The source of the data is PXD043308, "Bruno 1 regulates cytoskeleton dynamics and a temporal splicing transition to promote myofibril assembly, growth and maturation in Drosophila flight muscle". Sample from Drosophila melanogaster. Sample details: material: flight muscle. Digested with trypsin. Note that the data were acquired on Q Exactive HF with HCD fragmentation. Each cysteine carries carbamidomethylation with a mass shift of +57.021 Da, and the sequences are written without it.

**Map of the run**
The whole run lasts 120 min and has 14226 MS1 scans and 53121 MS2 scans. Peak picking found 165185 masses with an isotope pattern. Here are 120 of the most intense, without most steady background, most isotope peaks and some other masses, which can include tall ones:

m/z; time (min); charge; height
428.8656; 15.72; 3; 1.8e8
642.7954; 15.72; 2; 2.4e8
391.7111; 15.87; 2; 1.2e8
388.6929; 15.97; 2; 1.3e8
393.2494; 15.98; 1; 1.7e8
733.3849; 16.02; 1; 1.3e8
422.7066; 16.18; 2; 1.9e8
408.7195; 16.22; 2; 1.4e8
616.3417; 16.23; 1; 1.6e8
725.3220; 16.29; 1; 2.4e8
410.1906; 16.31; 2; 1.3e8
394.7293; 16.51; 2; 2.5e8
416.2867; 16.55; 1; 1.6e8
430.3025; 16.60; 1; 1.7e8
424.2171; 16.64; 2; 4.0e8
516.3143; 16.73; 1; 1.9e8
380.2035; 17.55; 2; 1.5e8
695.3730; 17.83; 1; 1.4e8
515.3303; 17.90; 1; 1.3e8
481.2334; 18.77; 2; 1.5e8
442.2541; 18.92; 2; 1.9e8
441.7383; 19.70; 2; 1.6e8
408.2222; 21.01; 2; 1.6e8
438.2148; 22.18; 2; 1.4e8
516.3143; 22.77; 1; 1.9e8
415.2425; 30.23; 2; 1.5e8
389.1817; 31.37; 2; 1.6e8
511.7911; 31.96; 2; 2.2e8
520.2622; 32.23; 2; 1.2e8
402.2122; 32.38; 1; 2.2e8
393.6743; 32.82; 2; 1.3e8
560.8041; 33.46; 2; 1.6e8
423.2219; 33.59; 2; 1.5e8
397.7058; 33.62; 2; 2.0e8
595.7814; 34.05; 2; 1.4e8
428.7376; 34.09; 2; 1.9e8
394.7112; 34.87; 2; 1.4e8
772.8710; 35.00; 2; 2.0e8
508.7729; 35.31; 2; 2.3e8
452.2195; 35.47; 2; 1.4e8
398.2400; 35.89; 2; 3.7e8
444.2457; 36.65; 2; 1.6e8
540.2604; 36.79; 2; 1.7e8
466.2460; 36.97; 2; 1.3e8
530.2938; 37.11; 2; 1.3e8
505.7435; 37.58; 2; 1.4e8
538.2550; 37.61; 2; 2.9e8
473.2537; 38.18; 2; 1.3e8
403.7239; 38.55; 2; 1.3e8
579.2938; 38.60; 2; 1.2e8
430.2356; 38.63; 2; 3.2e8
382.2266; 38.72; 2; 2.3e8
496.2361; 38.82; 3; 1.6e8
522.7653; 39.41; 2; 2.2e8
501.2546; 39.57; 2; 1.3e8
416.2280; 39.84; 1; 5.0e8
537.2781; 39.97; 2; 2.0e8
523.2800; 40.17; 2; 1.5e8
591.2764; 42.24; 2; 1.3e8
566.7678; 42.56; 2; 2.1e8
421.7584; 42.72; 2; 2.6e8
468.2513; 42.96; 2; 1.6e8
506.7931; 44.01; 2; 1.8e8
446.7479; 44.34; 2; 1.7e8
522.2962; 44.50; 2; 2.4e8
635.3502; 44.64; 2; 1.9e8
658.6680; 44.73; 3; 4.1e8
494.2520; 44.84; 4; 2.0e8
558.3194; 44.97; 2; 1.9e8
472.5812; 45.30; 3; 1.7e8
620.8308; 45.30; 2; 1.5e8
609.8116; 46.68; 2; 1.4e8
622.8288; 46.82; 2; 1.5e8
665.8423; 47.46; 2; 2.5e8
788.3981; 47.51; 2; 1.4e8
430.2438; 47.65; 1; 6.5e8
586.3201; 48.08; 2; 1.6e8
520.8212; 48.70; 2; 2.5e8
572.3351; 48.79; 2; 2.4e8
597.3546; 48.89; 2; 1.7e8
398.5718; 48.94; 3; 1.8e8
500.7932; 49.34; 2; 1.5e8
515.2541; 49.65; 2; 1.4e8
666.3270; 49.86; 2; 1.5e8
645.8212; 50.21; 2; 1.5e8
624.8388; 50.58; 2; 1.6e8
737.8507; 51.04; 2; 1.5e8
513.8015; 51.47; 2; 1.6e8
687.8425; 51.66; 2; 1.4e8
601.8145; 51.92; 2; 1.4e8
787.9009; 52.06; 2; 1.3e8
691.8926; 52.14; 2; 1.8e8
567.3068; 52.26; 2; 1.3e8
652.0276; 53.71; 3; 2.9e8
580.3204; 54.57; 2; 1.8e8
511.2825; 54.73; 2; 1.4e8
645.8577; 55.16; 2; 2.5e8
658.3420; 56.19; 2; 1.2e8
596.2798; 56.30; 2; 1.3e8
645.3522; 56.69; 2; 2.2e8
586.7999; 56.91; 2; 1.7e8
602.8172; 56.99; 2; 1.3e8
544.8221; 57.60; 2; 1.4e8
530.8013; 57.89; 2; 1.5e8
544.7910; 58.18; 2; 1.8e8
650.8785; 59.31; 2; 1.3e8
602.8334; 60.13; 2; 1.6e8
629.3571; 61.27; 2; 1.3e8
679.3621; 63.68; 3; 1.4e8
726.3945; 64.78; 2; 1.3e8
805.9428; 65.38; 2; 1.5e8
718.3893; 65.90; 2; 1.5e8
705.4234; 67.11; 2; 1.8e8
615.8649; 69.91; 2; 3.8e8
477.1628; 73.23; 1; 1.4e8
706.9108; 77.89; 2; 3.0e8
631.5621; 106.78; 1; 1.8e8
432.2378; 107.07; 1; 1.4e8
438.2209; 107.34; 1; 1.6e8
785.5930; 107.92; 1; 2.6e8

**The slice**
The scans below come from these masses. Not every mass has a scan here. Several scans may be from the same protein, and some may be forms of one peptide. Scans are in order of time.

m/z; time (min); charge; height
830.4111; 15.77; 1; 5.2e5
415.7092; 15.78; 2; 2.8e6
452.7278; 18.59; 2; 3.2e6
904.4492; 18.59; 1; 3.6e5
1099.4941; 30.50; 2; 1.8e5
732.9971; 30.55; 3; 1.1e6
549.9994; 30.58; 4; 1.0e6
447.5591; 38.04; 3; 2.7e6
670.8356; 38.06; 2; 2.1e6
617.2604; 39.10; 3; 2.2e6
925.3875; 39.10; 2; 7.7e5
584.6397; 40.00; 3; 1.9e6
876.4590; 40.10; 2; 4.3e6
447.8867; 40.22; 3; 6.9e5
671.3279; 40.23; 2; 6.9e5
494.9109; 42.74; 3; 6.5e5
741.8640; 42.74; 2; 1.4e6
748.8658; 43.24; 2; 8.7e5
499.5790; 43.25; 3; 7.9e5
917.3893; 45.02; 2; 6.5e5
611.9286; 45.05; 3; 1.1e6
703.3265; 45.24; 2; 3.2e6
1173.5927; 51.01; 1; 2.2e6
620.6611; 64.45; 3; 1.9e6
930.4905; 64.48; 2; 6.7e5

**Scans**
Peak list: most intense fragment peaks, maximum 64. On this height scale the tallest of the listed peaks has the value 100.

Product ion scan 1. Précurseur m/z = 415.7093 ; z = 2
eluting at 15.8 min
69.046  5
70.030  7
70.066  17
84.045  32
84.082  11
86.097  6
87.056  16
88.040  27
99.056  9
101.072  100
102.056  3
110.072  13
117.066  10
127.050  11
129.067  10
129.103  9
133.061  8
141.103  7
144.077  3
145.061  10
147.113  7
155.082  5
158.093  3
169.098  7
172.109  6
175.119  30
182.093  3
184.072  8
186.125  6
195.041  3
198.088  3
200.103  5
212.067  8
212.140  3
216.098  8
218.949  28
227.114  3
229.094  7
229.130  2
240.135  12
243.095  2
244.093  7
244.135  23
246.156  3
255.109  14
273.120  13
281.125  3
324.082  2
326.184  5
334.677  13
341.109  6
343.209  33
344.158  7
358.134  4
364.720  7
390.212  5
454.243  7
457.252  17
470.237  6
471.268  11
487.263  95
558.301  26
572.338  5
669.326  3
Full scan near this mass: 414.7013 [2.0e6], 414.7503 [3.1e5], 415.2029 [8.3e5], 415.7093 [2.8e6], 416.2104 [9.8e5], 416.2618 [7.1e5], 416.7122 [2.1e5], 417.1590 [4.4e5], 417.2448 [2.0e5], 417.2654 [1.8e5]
Peak identities:
m/z 175.119: y1 +R
m/z 390.212: y3 +SQ
m/z 487.263: y4 +P
m/z 244.135: y4++
m/z 558.301: y5 +A
m/z 145.061: b2 +GS
m/z 273.120: b3 +Q
m/z 344.158: b4 +A
m/z 158.093: y1-NH3
m/z 470.237: y4-NH3
m/z 334.677: y6-H2O++
m/z 127.050: b2-H2O
m/z 255.109: b3-H2O
m/z 117.066: a2
m/z 70.066: immonium P
m/z 84.045: immonium Q-NH3
m/z 101.072: immonium Q
Suggested sequence: GSQAPSQR [0.99]

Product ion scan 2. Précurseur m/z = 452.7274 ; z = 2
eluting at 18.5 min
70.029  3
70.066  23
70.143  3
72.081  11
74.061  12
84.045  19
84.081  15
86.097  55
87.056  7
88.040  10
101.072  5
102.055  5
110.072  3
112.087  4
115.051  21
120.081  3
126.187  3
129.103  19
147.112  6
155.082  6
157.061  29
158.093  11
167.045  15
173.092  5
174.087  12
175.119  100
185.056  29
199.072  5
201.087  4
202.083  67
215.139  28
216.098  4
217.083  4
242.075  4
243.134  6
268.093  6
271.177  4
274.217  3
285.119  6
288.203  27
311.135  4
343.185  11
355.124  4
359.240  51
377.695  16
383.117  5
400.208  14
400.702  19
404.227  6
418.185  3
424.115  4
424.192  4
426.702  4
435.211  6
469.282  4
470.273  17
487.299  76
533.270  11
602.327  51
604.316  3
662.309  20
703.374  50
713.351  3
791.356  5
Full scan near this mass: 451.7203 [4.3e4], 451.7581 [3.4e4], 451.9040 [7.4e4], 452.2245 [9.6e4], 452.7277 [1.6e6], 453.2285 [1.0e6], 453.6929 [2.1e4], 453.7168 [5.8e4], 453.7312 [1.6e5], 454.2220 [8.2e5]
Peak identities:
m/z 175.119: y1 +R
m/z 288.203: y2 +I
m/z 359.240: y3 +A
m/z 487.299: y4 +Q
m/z 602.327: y5 +D
m/z 703.374: y6 +T
m/z 202.083: b2 +SN
m/z 158.093: y1-NH3
m/z 271.177: y2-NH3
m/z 470.273: y4-NH3
m/z 343.185: y6-H2O++
m/z 400.208: y7-H2O++
m/z 400.702: y7-NH3++
m/z 185.056: b2-NH3
m/z 285.119: b3-H2O
m/z 174.087: a2
m/z 199.072: int. TD-H2O
m/z 216.098: int. NT
m/z 217.083: int. TD
m/z 74.061: immonium T
m/z 84.045: immonium Q-NH3
m/z 86.097: immonium L/I
m/z 87.056: immonium N
m/z 88.040: immonium D
m/z 101.072: immonium Q
m/z 112.087: immonium R-NH3
Suggested sequence: SNTDQAIR [0.99]

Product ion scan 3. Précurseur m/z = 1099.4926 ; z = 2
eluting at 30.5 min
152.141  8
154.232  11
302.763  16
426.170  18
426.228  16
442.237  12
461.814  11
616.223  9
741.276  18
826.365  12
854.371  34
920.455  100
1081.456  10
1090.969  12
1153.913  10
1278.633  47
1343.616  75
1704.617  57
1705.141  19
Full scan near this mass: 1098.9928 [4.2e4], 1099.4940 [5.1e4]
Peak identities:
m/z 442.237: y4
m/z 1343.616: y14
m/z 741.276: b7
m/z 854.371: b8 +L
m/z 826.365: a8
Suggested sequence: SESEGNHLPQSSSSGAAETGHK via the M+1 peak [0.60]

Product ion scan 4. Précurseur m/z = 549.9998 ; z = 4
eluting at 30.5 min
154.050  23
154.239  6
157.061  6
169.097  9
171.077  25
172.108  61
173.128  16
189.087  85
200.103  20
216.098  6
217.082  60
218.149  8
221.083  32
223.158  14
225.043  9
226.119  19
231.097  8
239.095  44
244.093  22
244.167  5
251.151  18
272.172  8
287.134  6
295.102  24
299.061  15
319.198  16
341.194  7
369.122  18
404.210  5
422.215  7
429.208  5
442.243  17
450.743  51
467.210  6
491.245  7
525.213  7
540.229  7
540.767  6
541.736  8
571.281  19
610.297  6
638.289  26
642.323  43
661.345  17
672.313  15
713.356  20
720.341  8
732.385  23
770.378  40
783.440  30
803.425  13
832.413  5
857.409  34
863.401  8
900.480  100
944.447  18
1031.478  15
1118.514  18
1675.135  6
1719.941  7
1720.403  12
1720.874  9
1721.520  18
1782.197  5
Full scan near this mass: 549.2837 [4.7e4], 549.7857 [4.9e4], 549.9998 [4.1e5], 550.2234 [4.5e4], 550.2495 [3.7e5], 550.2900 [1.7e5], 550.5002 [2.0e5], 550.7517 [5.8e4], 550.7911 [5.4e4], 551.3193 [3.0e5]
Peak identities:
m/z 341.194: y3 +GHK
m/z 442.243: y4 +T
m/z 571.281: y5 +E
m/z 642.323: y6 +A
m/z 713.356: y7 +A
m/z 770.378: y8 +G
m/z 857.409: y9 +S
m/z 429.208: y9++
m/z 944.447: y10 +S
m/z 1031.478: y11 +S
m/z 1118.514: y12 +S
m/z 672.313: y14++ +PQ
m/z 217.082: b2 +SE
m/z 720.341: y15-NH3++
m/z 467.210: b9-H2O++
m/z 189.087: a2
m/z 200.103: int. GAA
m/z 216.098: int. SGA
m/z 287.134: int. SGAA
m/z 422.215: int. GNHL
Suggested sequence: SESEGNHLPQSSSSGAAETGHK [0.99]

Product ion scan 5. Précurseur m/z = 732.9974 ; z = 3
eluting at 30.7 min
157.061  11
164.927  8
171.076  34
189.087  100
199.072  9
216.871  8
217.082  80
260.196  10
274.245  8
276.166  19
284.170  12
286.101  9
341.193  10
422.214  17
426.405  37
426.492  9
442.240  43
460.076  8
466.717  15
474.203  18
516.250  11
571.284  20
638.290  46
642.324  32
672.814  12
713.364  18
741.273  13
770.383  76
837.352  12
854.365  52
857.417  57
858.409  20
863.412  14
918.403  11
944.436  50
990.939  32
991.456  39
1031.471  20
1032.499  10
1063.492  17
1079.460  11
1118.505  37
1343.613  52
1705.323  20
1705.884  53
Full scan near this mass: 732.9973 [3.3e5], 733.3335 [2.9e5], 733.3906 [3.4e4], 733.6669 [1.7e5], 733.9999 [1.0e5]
The same neutral mass as scan 4, at another charge and at about the same time. Recurring here: that scan's y5, y6, y7, y8, y9, y10, y11 and y12.
Peak identities:
m/z 284.170: y2 +HK
m/z 341.193: y3 +G
m/z 442.240: y4 +T
m/z 571.284: y5 +E
m/z 642.324: y6 +A
m/z 713.364: y7 +A
m/z 770.383: y8 +G
m/z 857.417: y9 +S
m/z 944.436: y10 +S
m/z 1031.471: y11 +S
m/z 516.250: y11++
m/z 1118.505: y12 +S
m/z 1343.613: y14 +PQ
m/z 990.939: y20++
m/z 217.082: b2 +SE
m/z 741.273: b7
m/z 854.365: b8 +L
m/z 1079.460: b10 +PQ
m/z 199.072: b2-H2O
m/z 286.101: b3-H2O
m/z 837.352: b8-NH3
m/z 189.087: a2
m/z 422.214: int. GNHL
Suggested sequence: SESEGNHLPQSSSSGAAETGHK [0.99]

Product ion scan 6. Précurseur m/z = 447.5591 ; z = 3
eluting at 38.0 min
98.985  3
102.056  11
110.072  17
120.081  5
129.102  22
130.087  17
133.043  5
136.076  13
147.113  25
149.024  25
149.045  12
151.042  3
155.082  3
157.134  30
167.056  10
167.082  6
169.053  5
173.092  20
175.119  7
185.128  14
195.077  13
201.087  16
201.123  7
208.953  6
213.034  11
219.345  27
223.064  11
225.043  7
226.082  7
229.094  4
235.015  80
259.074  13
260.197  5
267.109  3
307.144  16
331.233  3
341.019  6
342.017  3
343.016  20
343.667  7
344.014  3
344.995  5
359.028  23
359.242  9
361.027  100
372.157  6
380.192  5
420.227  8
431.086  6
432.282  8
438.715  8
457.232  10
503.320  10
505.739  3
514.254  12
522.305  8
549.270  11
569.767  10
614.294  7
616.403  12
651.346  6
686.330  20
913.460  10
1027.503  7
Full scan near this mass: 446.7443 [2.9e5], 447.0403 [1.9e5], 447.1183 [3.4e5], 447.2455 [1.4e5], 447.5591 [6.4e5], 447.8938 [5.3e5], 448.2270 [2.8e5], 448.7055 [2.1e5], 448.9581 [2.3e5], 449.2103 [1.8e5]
Peak identities:
m/z 147.113: y1 +K
m/z 307.144: y2 +C
m/z 420.227: y3 +L
m/z 549.270: y4 +E
m/z 686.330: y5 +H
m/z 343.667: y5++
m/z 913.460: y8 +GGI
m/z 457.232: y8++
m/z 1027.503: y9 +N
m/z 514.254: y9++
m/z 614.294: y11++ +AE
m/z 185.128: b2 +IA
m/z 129.102: y1-H2O
m/z 130.087: y1-NH3
m/z 505.739: y9-NH3++
m/z 569.767: y10-H2O++
m/z 157.134: a2
m/z 229.094: int. NGG
m/z 380.192: int. IHE
m/z 102.056: immonium E
m/z 110.072: immonium H
m/z 133.043: immonium C(cam)
Suggested sequence: IAENGGIHELCK [0.99]

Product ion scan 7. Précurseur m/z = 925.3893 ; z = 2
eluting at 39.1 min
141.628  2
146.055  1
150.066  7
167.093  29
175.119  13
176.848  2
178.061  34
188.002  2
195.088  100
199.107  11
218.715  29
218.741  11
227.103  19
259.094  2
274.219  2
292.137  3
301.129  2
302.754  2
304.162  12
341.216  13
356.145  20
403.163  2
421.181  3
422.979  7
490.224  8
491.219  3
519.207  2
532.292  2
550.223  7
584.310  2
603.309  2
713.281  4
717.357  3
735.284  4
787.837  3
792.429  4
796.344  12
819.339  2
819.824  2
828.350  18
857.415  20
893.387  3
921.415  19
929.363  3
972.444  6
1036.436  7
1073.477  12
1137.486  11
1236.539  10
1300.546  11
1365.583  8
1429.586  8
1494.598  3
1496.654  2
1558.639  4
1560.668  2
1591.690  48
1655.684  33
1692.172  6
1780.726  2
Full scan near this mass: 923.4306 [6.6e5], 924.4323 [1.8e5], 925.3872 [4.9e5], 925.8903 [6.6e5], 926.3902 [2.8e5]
Peak identities:
m/z 175.119: y1 +R
m/z 304.162: y2 +E
m/z 490.224: y4 +GE
m/z 603.309: y5 +L
m/z 717.357: y6 +N
m/z 921.415: y8 +GM[Oxidation]
m/z 1036.436: y9 +D
m/z 1137.486: y10 +T
m/z 1300.546: y11 +Y
m/z 1429.586: y12 +E
m/z 1558.639: y13 +E
m/z 1655.684: y14 +P
m/z 828.350: y14++
m/z 195.088: b2 +GH
m/z 292.137: b3 +P
m/z 421.181: b4 +E
m/z 550.223: b5 +E
m/z 713.281: b6 +Y
m/z 929.363: b8 +TD
m/z 857.415: y8-CH4SO
m/z 972.444: y9-CH4SO
m/z 1365.583: y12-CH4SO
m/z 1591.690: y14-CH4SO
m/z 796.344: y14-CH4SO++
m/z 819.339: y14-H2O++
m/z 819.824: y14-NH3++
m/z 167.093: a2
m/z 893.387: precursor-CH4SO++
m/z 199.107: int. PE-CO
m/z 227.103: int. PE
m/z 259.094: int. EE
m/z 356.145: int. PEE
m/z 519.207: int. PEEY
m/z 735.284: int. PEEYTD
Suggested sequence: GHPEEYTDGM[Oxidation]NLGEER [0.99]

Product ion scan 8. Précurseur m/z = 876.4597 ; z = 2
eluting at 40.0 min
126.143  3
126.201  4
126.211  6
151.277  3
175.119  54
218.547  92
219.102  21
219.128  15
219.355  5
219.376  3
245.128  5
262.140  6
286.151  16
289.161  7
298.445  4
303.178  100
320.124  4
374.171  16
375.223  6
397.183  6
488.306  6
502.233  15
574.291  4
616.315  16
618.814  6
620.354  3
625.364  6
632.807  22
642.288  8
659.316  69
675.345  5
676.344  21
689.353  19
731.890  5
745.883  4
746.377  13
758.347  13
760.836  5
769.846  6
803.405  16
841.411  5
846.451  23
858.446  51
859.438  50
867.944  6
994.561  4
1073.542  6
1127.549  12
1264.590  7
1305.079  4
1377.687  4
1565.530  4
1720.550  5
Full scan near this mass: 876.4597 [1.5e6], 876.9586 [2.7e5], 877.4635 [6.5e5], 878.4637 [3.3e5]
Peak identities:
m/z 262.140: y2 +DK
m/z 375.223: y3 +I
m/z 488.306: y4 +L
m/z 625.364: y5 +H
m/z 994.561: y8 +IQQ
m/z 758.347: b7
m/z 1127.549: b10 +IQQ
m/z 1264.590: b11 +H
m/z 632.807: b11++
m/z 1377.687: b12 +L
m/z 689.353: b12++
m/z 745.883: b13++ +I
m/z 803.405: b14++ +D
m/z 675.345: y12-H2O++
m/z 867.944: precursor-NH3++
Suggested sequence: IRDSNGDIQQHLIDK [0.90]

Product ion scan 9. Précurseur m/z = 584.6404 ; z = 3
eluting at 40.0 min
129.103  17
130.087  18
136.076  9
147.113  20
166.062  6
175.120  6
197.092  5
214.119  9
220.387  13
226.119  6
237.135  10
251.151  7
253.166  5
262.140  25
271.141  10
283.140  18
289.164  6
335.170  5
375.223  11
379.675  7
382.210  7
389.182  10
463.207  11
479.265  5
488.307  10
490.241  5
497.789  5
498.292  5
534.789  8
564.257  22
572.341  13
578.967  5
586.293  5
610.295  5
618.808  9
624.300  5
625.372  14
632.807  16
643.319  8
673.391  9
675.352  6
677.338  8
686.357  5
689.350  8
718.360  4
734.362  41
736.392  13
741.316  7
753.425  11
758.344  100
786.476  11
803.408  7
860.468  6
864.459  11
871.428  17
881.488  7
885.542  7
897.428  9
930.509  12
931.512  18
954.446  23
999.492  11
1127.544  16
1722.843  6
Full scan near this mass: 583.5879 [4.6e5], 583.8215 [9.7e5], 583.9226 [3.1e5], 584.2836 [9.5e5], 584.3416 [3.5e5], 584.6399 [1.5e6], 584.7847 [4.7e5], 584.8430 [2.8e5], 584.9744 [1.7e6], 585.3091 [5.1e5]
The same neutral mass as scan 8, in a different charge state and at about the same time. The peaks in common include scan 8's b10, b11++, b12++, b14++, y2, y3, y4 and y5.
Peak identities:
m/z 147.113: y1 +K
m/z 262.140: y2 +D
m/z 375.223: y3 +I
m/z 488.307: y4 +L
m/z 625.372: y5 +H
m/z 753.425: y6 +Q
m/z 881.488: y7 +Q
m/z 497.789: y8++ +I
m/z 586.293: b5
m/z 643.319: b6 +G
m/z 758.344: b7 +D
m/z 379.675: b7++
m/z 871.428: b8 +I
m/z 999.492: b9 +Q
m/z 1127.544: b10 +Q
m/z 632.807: b11++ +H
m/z 689.350: b12++ +L
m/z 803.408: b14++ +ID
m/z 129.103: y1-H2O
m/z 130.087: y1-NH3
m/z 736.392: y6-NH3
m/z 864.459: y7-NH3
m/z 675.352: y12-H2O++
m/z 253.166: b2-NH3
m/z 741.316: b7-NH3
m/z 624.300: b11-NH3++
m/z 578.967: precursor-NH3+++
m/z 251.151: int. HL
m/z 479.265: int. HLID
m/z 498.292: y8++ isotope
Suggested sequence: IRDSNGDIQQHLIDK [0.99]

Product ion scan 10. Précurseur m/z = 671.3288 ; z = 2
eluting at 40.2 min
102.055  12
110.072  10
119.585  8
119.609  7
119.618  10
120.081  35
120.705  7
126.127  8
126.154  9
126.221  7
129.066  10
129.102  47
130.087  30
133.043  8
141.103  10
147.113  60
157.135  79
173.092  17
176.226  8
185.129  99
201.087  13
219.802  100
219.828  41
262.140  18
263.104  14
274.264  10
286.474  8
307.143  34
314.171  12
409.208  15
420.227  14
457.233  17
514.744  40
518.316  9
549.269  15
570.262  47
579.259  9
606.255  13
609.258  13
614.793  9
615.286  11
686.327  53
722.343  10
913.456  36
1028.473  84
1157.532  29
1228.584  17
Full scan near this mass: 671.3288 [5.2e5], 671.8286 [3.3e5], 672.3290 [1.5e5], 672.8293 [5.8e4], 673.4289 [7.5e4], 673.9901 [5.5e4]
Relative to scan 6, the neutral mass is about 0.99 Da heavier. The peaks in common include that scan's b2, y1, y2, y3, y4, y5, y8 and y8++. Shifted by that mass, divided by the ion's charge: scan 6's y9 to 1028.473, y9++ to 514.744, y11++ to 614.793.
Peak identities:
m/z 147.113: y1 +K
m/z 307.143: y2 +C
m/z 420.227: y3 +L
m/z 549.269: y4 +E
m/z 686.327: y5 +H
m/z 913.456: y8 +GGI
m/z 457.233: y8++
m/z 1028.473: y9 +N[Deamidated]
m/z 514.744: y9++
m/z 1157.532: y10 +E
m/z 579.259: y10++
m/z 614.793: y11++ +A
m/z 185.129: b2 +IA
m/z 314.171: b3 +E
m/z 129.102: y1-H2O
m/z 130.087: y1-NH3
m/z 570.262: y10-H2O++
m/z 157.135: a2
m/z 173.092: int. AE-CO
m/z 201.087: int. AE
m/z 102.055: immonium E
m/z 110.072: immonium H
m/z 133.043: immonium C(cam)
Suggested sequence: IAEN[Deamidated]GGIHELCK [0.99]

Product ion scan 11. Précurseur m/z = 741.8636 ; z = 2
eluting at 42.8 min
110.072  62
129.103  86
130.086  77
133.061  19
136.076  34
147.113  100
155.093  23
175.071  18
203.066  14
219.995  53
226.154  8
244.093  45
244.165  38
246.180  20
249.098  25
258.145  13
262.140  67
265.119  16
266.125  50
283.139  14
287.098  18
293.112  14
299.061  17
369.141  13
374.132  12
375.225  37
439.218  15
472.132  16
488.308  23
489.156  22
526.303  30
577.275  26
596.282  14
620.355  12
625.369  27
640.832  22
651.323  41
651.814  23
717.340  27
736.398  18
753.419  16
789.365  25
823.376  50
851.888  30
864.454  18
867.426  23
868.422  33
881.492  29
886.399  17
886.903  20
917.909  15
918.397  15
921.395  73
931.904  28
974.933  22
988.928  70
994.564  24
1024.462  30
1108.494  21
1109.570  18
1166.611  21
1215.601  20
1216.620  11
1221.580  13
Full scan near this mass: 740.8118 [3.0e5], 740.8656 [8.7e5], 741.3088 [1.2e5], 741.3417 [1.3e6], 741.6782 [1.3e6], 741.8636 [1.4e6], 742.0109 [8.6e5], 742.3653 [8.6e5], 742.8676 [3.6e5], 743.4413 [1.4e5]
Relative to scan 9, this peptide measures about 269.19 Da lighter. Recurring here: that scan's y1, y2, y3, y4, y5, y6 and y7. Moved by the same mass: that scan's b6 to 374.132 (b4 here), b7 to 489.156 (b5 here).
Peak identities:
m/z 147.113: y1 +K
m/z 262.140: y2 +D
m/z 375.225: y3 +I
m/z 488.308: y4 +L
m/z 625.369: y5 +H
m/z 753.419: y6 +Q
m/z 881.492: y7 +Q
m/z 994.564: y8 +I
m/z 1166.611: y10 +GD
m/z 640.832: y11++ +N
m/z 203.066: b2 +DS
m/z 374.132: b4 +NG
m/z 489.156: b5 +D
m/z 1108.494: b10
m/z 1221.580: b11 +I
m/z 129.103: y1-H2O
m/z 130.086: y1-NH3
m/z 736.398: y6-NH3
m/z 864.454: y7-NH3
m/z 472.132: b5-NH3
m/z 175.071: a2
m/z 287.098: int. NGD
m/z 110.072: immonium H
Suggested sequence: DSNGDIQQHLIDK [0.99]

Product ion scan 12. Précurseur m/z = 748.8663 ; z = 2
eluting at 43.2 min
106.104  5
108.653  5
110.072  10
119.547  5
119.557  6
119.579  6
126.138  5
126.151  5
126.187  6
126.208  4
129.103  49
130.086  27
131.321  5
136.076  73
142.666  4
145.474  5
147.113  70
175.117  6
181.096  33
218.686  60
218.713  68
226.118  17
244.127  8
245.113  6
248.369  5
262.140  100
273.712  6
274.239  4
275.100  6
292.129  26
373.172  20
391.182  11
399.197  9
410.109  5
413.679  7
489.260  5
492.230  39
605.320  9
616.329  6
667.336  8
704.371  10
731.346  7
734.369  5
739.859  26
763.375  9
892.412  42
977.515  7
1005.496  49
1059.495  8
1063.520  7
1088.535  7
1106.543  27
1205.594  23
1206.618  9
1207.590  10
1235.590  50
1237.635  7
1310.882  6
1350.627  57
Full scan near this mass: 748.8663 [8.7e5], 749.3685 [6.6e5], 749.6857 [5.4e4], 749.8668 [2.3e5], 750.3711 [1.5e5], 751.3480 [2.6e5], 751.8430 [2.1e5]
Peak identities:
m/z 147.113: y1 +K
m/z 262.140: y2 +D
m/z 391.182: y3 +E
m/z 492.230: y4 +T
m/z 605.320: y5 +I
m/z 734.369: y6 +E
m/z 1205.594: y10
m/z 667.336: y11++ +Q
m/z 292.129: b2 +YQ
m/z 763.375: b6
m/z 892.412: b7 +E
m/z 1005.496: b8 +I
m/z 1106.543: b9 +T
m/z 1235.590: b10 +E
m/z 1350.627: b11 +D
m/z 129.103: y1-H2O
m/z 130.086: y1-NH3
m/z 244.127: y2-H2O
m/z 245.113: y2-NH3
m/z 373.172: y3-H2O
m/z 275.100: b2-NH3
m/z 1088.535: b9-H2O
m/z 1207.590: a10
m/z 739.859: precursor-H2O++
m/z 136.076: immonium Y
Suggested sequence: YQSIRDEITEDK [0.98]

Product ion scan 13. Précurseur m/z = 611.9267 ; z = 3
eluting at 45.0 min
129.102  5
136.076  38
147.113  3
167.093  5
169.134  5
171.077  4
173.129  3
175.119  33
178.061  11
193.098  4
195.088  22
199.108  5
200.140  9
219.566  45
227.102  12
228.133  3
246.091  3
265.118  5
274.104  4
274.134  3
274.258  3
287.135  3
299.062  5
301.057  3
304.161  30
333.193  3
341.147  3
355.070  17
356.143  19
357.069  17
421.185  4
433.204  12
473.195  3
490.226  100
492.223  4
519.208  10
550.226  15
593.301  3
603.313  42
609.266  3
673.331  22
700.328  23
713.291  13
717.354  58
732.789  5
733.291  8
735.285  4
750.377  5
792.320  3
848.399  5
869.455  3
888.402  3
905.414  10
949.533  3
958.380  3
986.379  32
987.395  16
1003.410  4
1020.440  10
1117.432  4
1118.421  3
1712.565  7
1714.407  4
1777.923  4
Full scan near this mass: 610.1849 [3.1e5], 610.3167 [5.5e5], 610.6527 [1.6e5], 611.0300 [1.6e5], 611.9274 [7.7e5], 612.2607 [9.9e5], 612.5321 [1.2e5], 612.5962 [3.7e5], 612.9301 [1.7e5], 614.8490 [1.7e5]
Relative to scan 7, the neutral mass is about 16.01 Da lighter. Shared peaks include that scan's b4, b5, b6, y1, y2, y4, y5 and y6. Shifted by that mass: that scan's y8 to 905.414, y9 to 1020.440.
Peak identities:
m/z 175.119: y1 +R
m/z 304.161: y2 +E
m/z 433.204: y3 +E
m/z 490.226: y4 +G
m/z 603.313: y5 +L
m/z 717.354: y6 +N
m/z 848.399: y7 +M
m/z 905.414: y8 +G
m/z 1020.440: y9 +D
m/z 195.088: b2 +GH
m/z 421.185: b4 +PE
m/z 550.226: b5 +E
m/z 713.291: b6 +Y
m/z 986.379: b9 +TDG
m/z 1117.432: b10 +M
m/z 287.135: y2-NH3
m/z 473.195: y4-NH3
m/z 700.328: y6-NH3
m/z 888.402: y8-NH3
m/z 1003.410: y9-NH3
m/z 274.134: b3-H2O
m/z 167.093: a2
m/z 199.108: int. PE-CO
m/z 200.140: int. NL-CO
m/z 227.102: int. PE
m/z 228.133: int. NL
m/z 246.091: int. MN
m/z 265.118: int. YT
m/z 274.104: int. TDG
m/z 356.143: int. PEE
m/z 519.208: int. PEEY
m/z 735.285: int. PEEYTD
m/z 136.076: immonium Y
Suggested sequence: GHPEEYTDGMNLGEER [0.99]

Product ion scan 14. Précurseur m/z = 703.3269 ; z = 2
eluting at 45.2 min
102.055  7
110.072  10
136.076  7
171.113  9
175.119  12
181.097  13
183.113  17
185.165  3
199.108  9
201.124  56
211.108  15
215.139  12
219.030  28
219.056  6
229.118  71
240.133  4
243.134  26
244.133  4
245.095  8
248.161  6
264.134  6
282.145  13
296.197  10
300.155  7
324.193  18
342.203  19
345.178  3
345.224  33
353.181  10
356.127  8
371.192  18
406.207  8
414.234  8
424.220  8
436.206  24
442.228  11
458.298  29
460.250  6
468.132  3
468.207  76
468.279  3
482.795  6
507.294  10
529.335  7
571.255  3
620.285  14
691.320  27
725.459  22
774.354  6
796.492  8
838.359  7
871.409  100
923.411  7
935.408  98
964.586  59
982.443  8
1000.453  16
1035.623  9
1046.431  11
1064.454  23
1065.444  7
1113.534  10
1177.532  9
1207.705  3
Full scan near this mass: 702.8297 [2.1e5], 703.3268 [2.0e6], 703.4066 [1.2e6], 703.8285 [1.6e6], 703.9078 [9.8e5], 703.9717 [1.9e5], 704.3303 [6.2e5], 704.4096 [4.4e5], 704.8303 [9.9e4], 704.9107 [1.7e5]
Peak identities:
m/z 175.119: y1 +R
m/z 345.224: y3 +GL
m/z 460.250: y4 +D
m/z 620.285: y5 +C
m/z 691.320: y6 +A
m/z 838.359: y7 +M[Oxidation]
m/z 935.408: y8 +P
m/z 468.207: y8++
m/z 1064.454: y9 +E
m/z 1177.532: y10 +I
m/z 229.118: b2 +EV
m/z 342.203: b3 +I
m/z 774.354: y7-CH4SO
m/z 871.409: y8-CH4SO
m/z 436.206: y8-CH4SO++
m/z 1000.453: y9-CH4SO
m/z 1046.431: y9-H2O
m/z 1113.534: y10-CH4SO
m/z 211.108: b2-H2O
m/z 324.193: b3-H2O
m/z 102.055: a1
m/z 201.124: a2
m/z 171.113: int. GL
m/z 215.139: int. IE-CO
m/z 243.134: int. IE
m/z 245.095: int. PM[Oxidation]
Suggested sequence: EVIEPM[Oxidation]ACDGLR [0.99]

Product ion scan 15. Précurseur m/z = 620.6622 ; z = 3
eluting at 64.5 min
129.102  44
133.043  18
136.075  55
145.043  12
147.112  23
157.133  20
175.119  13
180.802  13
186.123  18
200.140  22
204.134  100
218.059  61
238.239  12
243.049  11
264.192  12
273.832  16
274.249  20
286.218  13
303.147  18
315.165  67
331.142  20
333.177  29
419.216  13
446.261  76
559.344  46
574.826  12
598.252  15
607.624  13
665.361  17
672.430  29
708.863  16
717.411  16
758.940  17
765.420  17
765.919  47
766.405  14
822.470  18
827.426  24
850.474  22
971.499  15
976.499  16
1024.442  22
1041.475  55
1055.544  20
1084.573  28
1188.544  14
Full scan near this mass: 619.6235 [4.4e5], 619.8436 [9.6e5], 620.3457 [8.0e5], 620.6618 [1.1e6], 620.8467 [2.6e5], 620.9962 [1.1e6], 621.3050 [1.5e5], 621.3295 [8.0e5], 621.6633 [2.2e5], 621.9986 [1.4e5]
Peak identities:
m/z 147.112: y1 +K
m/z 204.134: y2 +G
m/z 333.177: y3 +E
m/z 446.261: y4 +L
m/z 559.344: y5 +I
m/z 672.430: y6 +L
m/z 765.420: y13++
m/z 850.474: y15++ +GI
m/z 218.059: b2 +CG
m/z 331.142: b3 +I
m/z 1041.475: b9
m/z 1188.544: b10 +F
m/z 129.102: y1-H2O
m/z 186.123: y2-H2O
m/z 315.165: y3-H2O
m/z 1024.442: b9-NH3
m/z 133.043: a1
m/z 303.147: a3
Suggested sequence: CGILRPNDDFLILEGK [0.99]

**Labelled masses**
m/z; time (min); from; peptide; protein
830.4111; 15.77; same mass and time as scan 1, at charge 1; GSQAPSQR; PMCA
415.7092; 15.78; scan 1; GSQAPSQR; PMCA
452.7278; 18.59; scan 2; SNTDQAIR; PMCA
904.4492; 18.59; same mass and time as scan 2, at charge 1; SNTDQAIR; PMCA
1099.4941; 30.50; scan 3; SESEGNHLPQSSSSGAAETGHK via the M+1 peak (uncertain); PMCA, if the peptide is right
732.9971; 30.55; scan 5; SESEGNHLPQSSSSGAAETGHK; PMCA
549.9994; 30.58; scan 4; SESEGNHLPQSSSSGAAETGHK; PMCA
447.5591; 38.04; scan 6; IAENGGIHELCK; PMCA
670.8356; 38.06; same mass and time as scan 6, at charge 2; IAENGGIHELCK; PMCA
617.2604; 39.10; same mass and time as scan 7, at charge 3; GHPEEYTDGM[Oxidation]NLGEER; PMCA
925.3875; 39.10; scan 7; GHPEEYTDGM[Oxidation]NLGEER; PMCA
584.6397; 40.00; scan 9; IRDSNGDIQQHLIDK; PMCA
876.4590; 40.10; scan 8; IRDSNGDIQQHLIDK; PMCA
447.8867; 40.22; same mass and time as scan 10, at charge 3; IAEN[Deamidated]GGIHELCK; PMCA
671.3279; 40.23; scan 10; IAEN[Deamidated]GGIHELCK; PMCA
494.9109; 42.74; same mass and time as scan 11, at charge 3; DSNGDIQQHLIDK; PMCA
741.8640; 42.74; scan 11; DSNGDIQQHLIDK; PMCA
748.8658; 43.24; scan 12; YQSIRDEITEDK; PMCA
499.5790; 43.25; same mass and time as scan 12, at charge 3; YQSIRDEITEDK; PMCA
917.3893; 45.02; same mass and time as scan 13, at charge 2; GHPEEYTDGMNLGEER; PMCA
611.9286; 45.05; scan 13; GHPEEYTDGMNLGEER; PMCA
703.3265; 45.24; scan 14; EVIEPM[Oxidation]ACDGLR; PMCA
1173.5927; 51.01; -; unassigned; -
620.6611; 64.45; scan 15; CGILRPNDDFLILEGK; PMCA
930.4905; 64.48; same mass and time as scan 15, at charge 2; CGILRPNDDFLILEGK; PMCA

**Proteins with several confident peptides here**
- Scans 1, 2, 4, 5, 6, 7, 8, 9, 10, 11, 12, 13, 14 and 15: 10 peptides of Calcium-transporting ATPase (PMCA, Q9V4C7). These scans cover residues 33-44, 306-313, 323-344, 544-555, 619-630, 715-730, 736-750, 1068-1083 and 1128-1135 of its 1206 residues. Scan 3 may belong here too.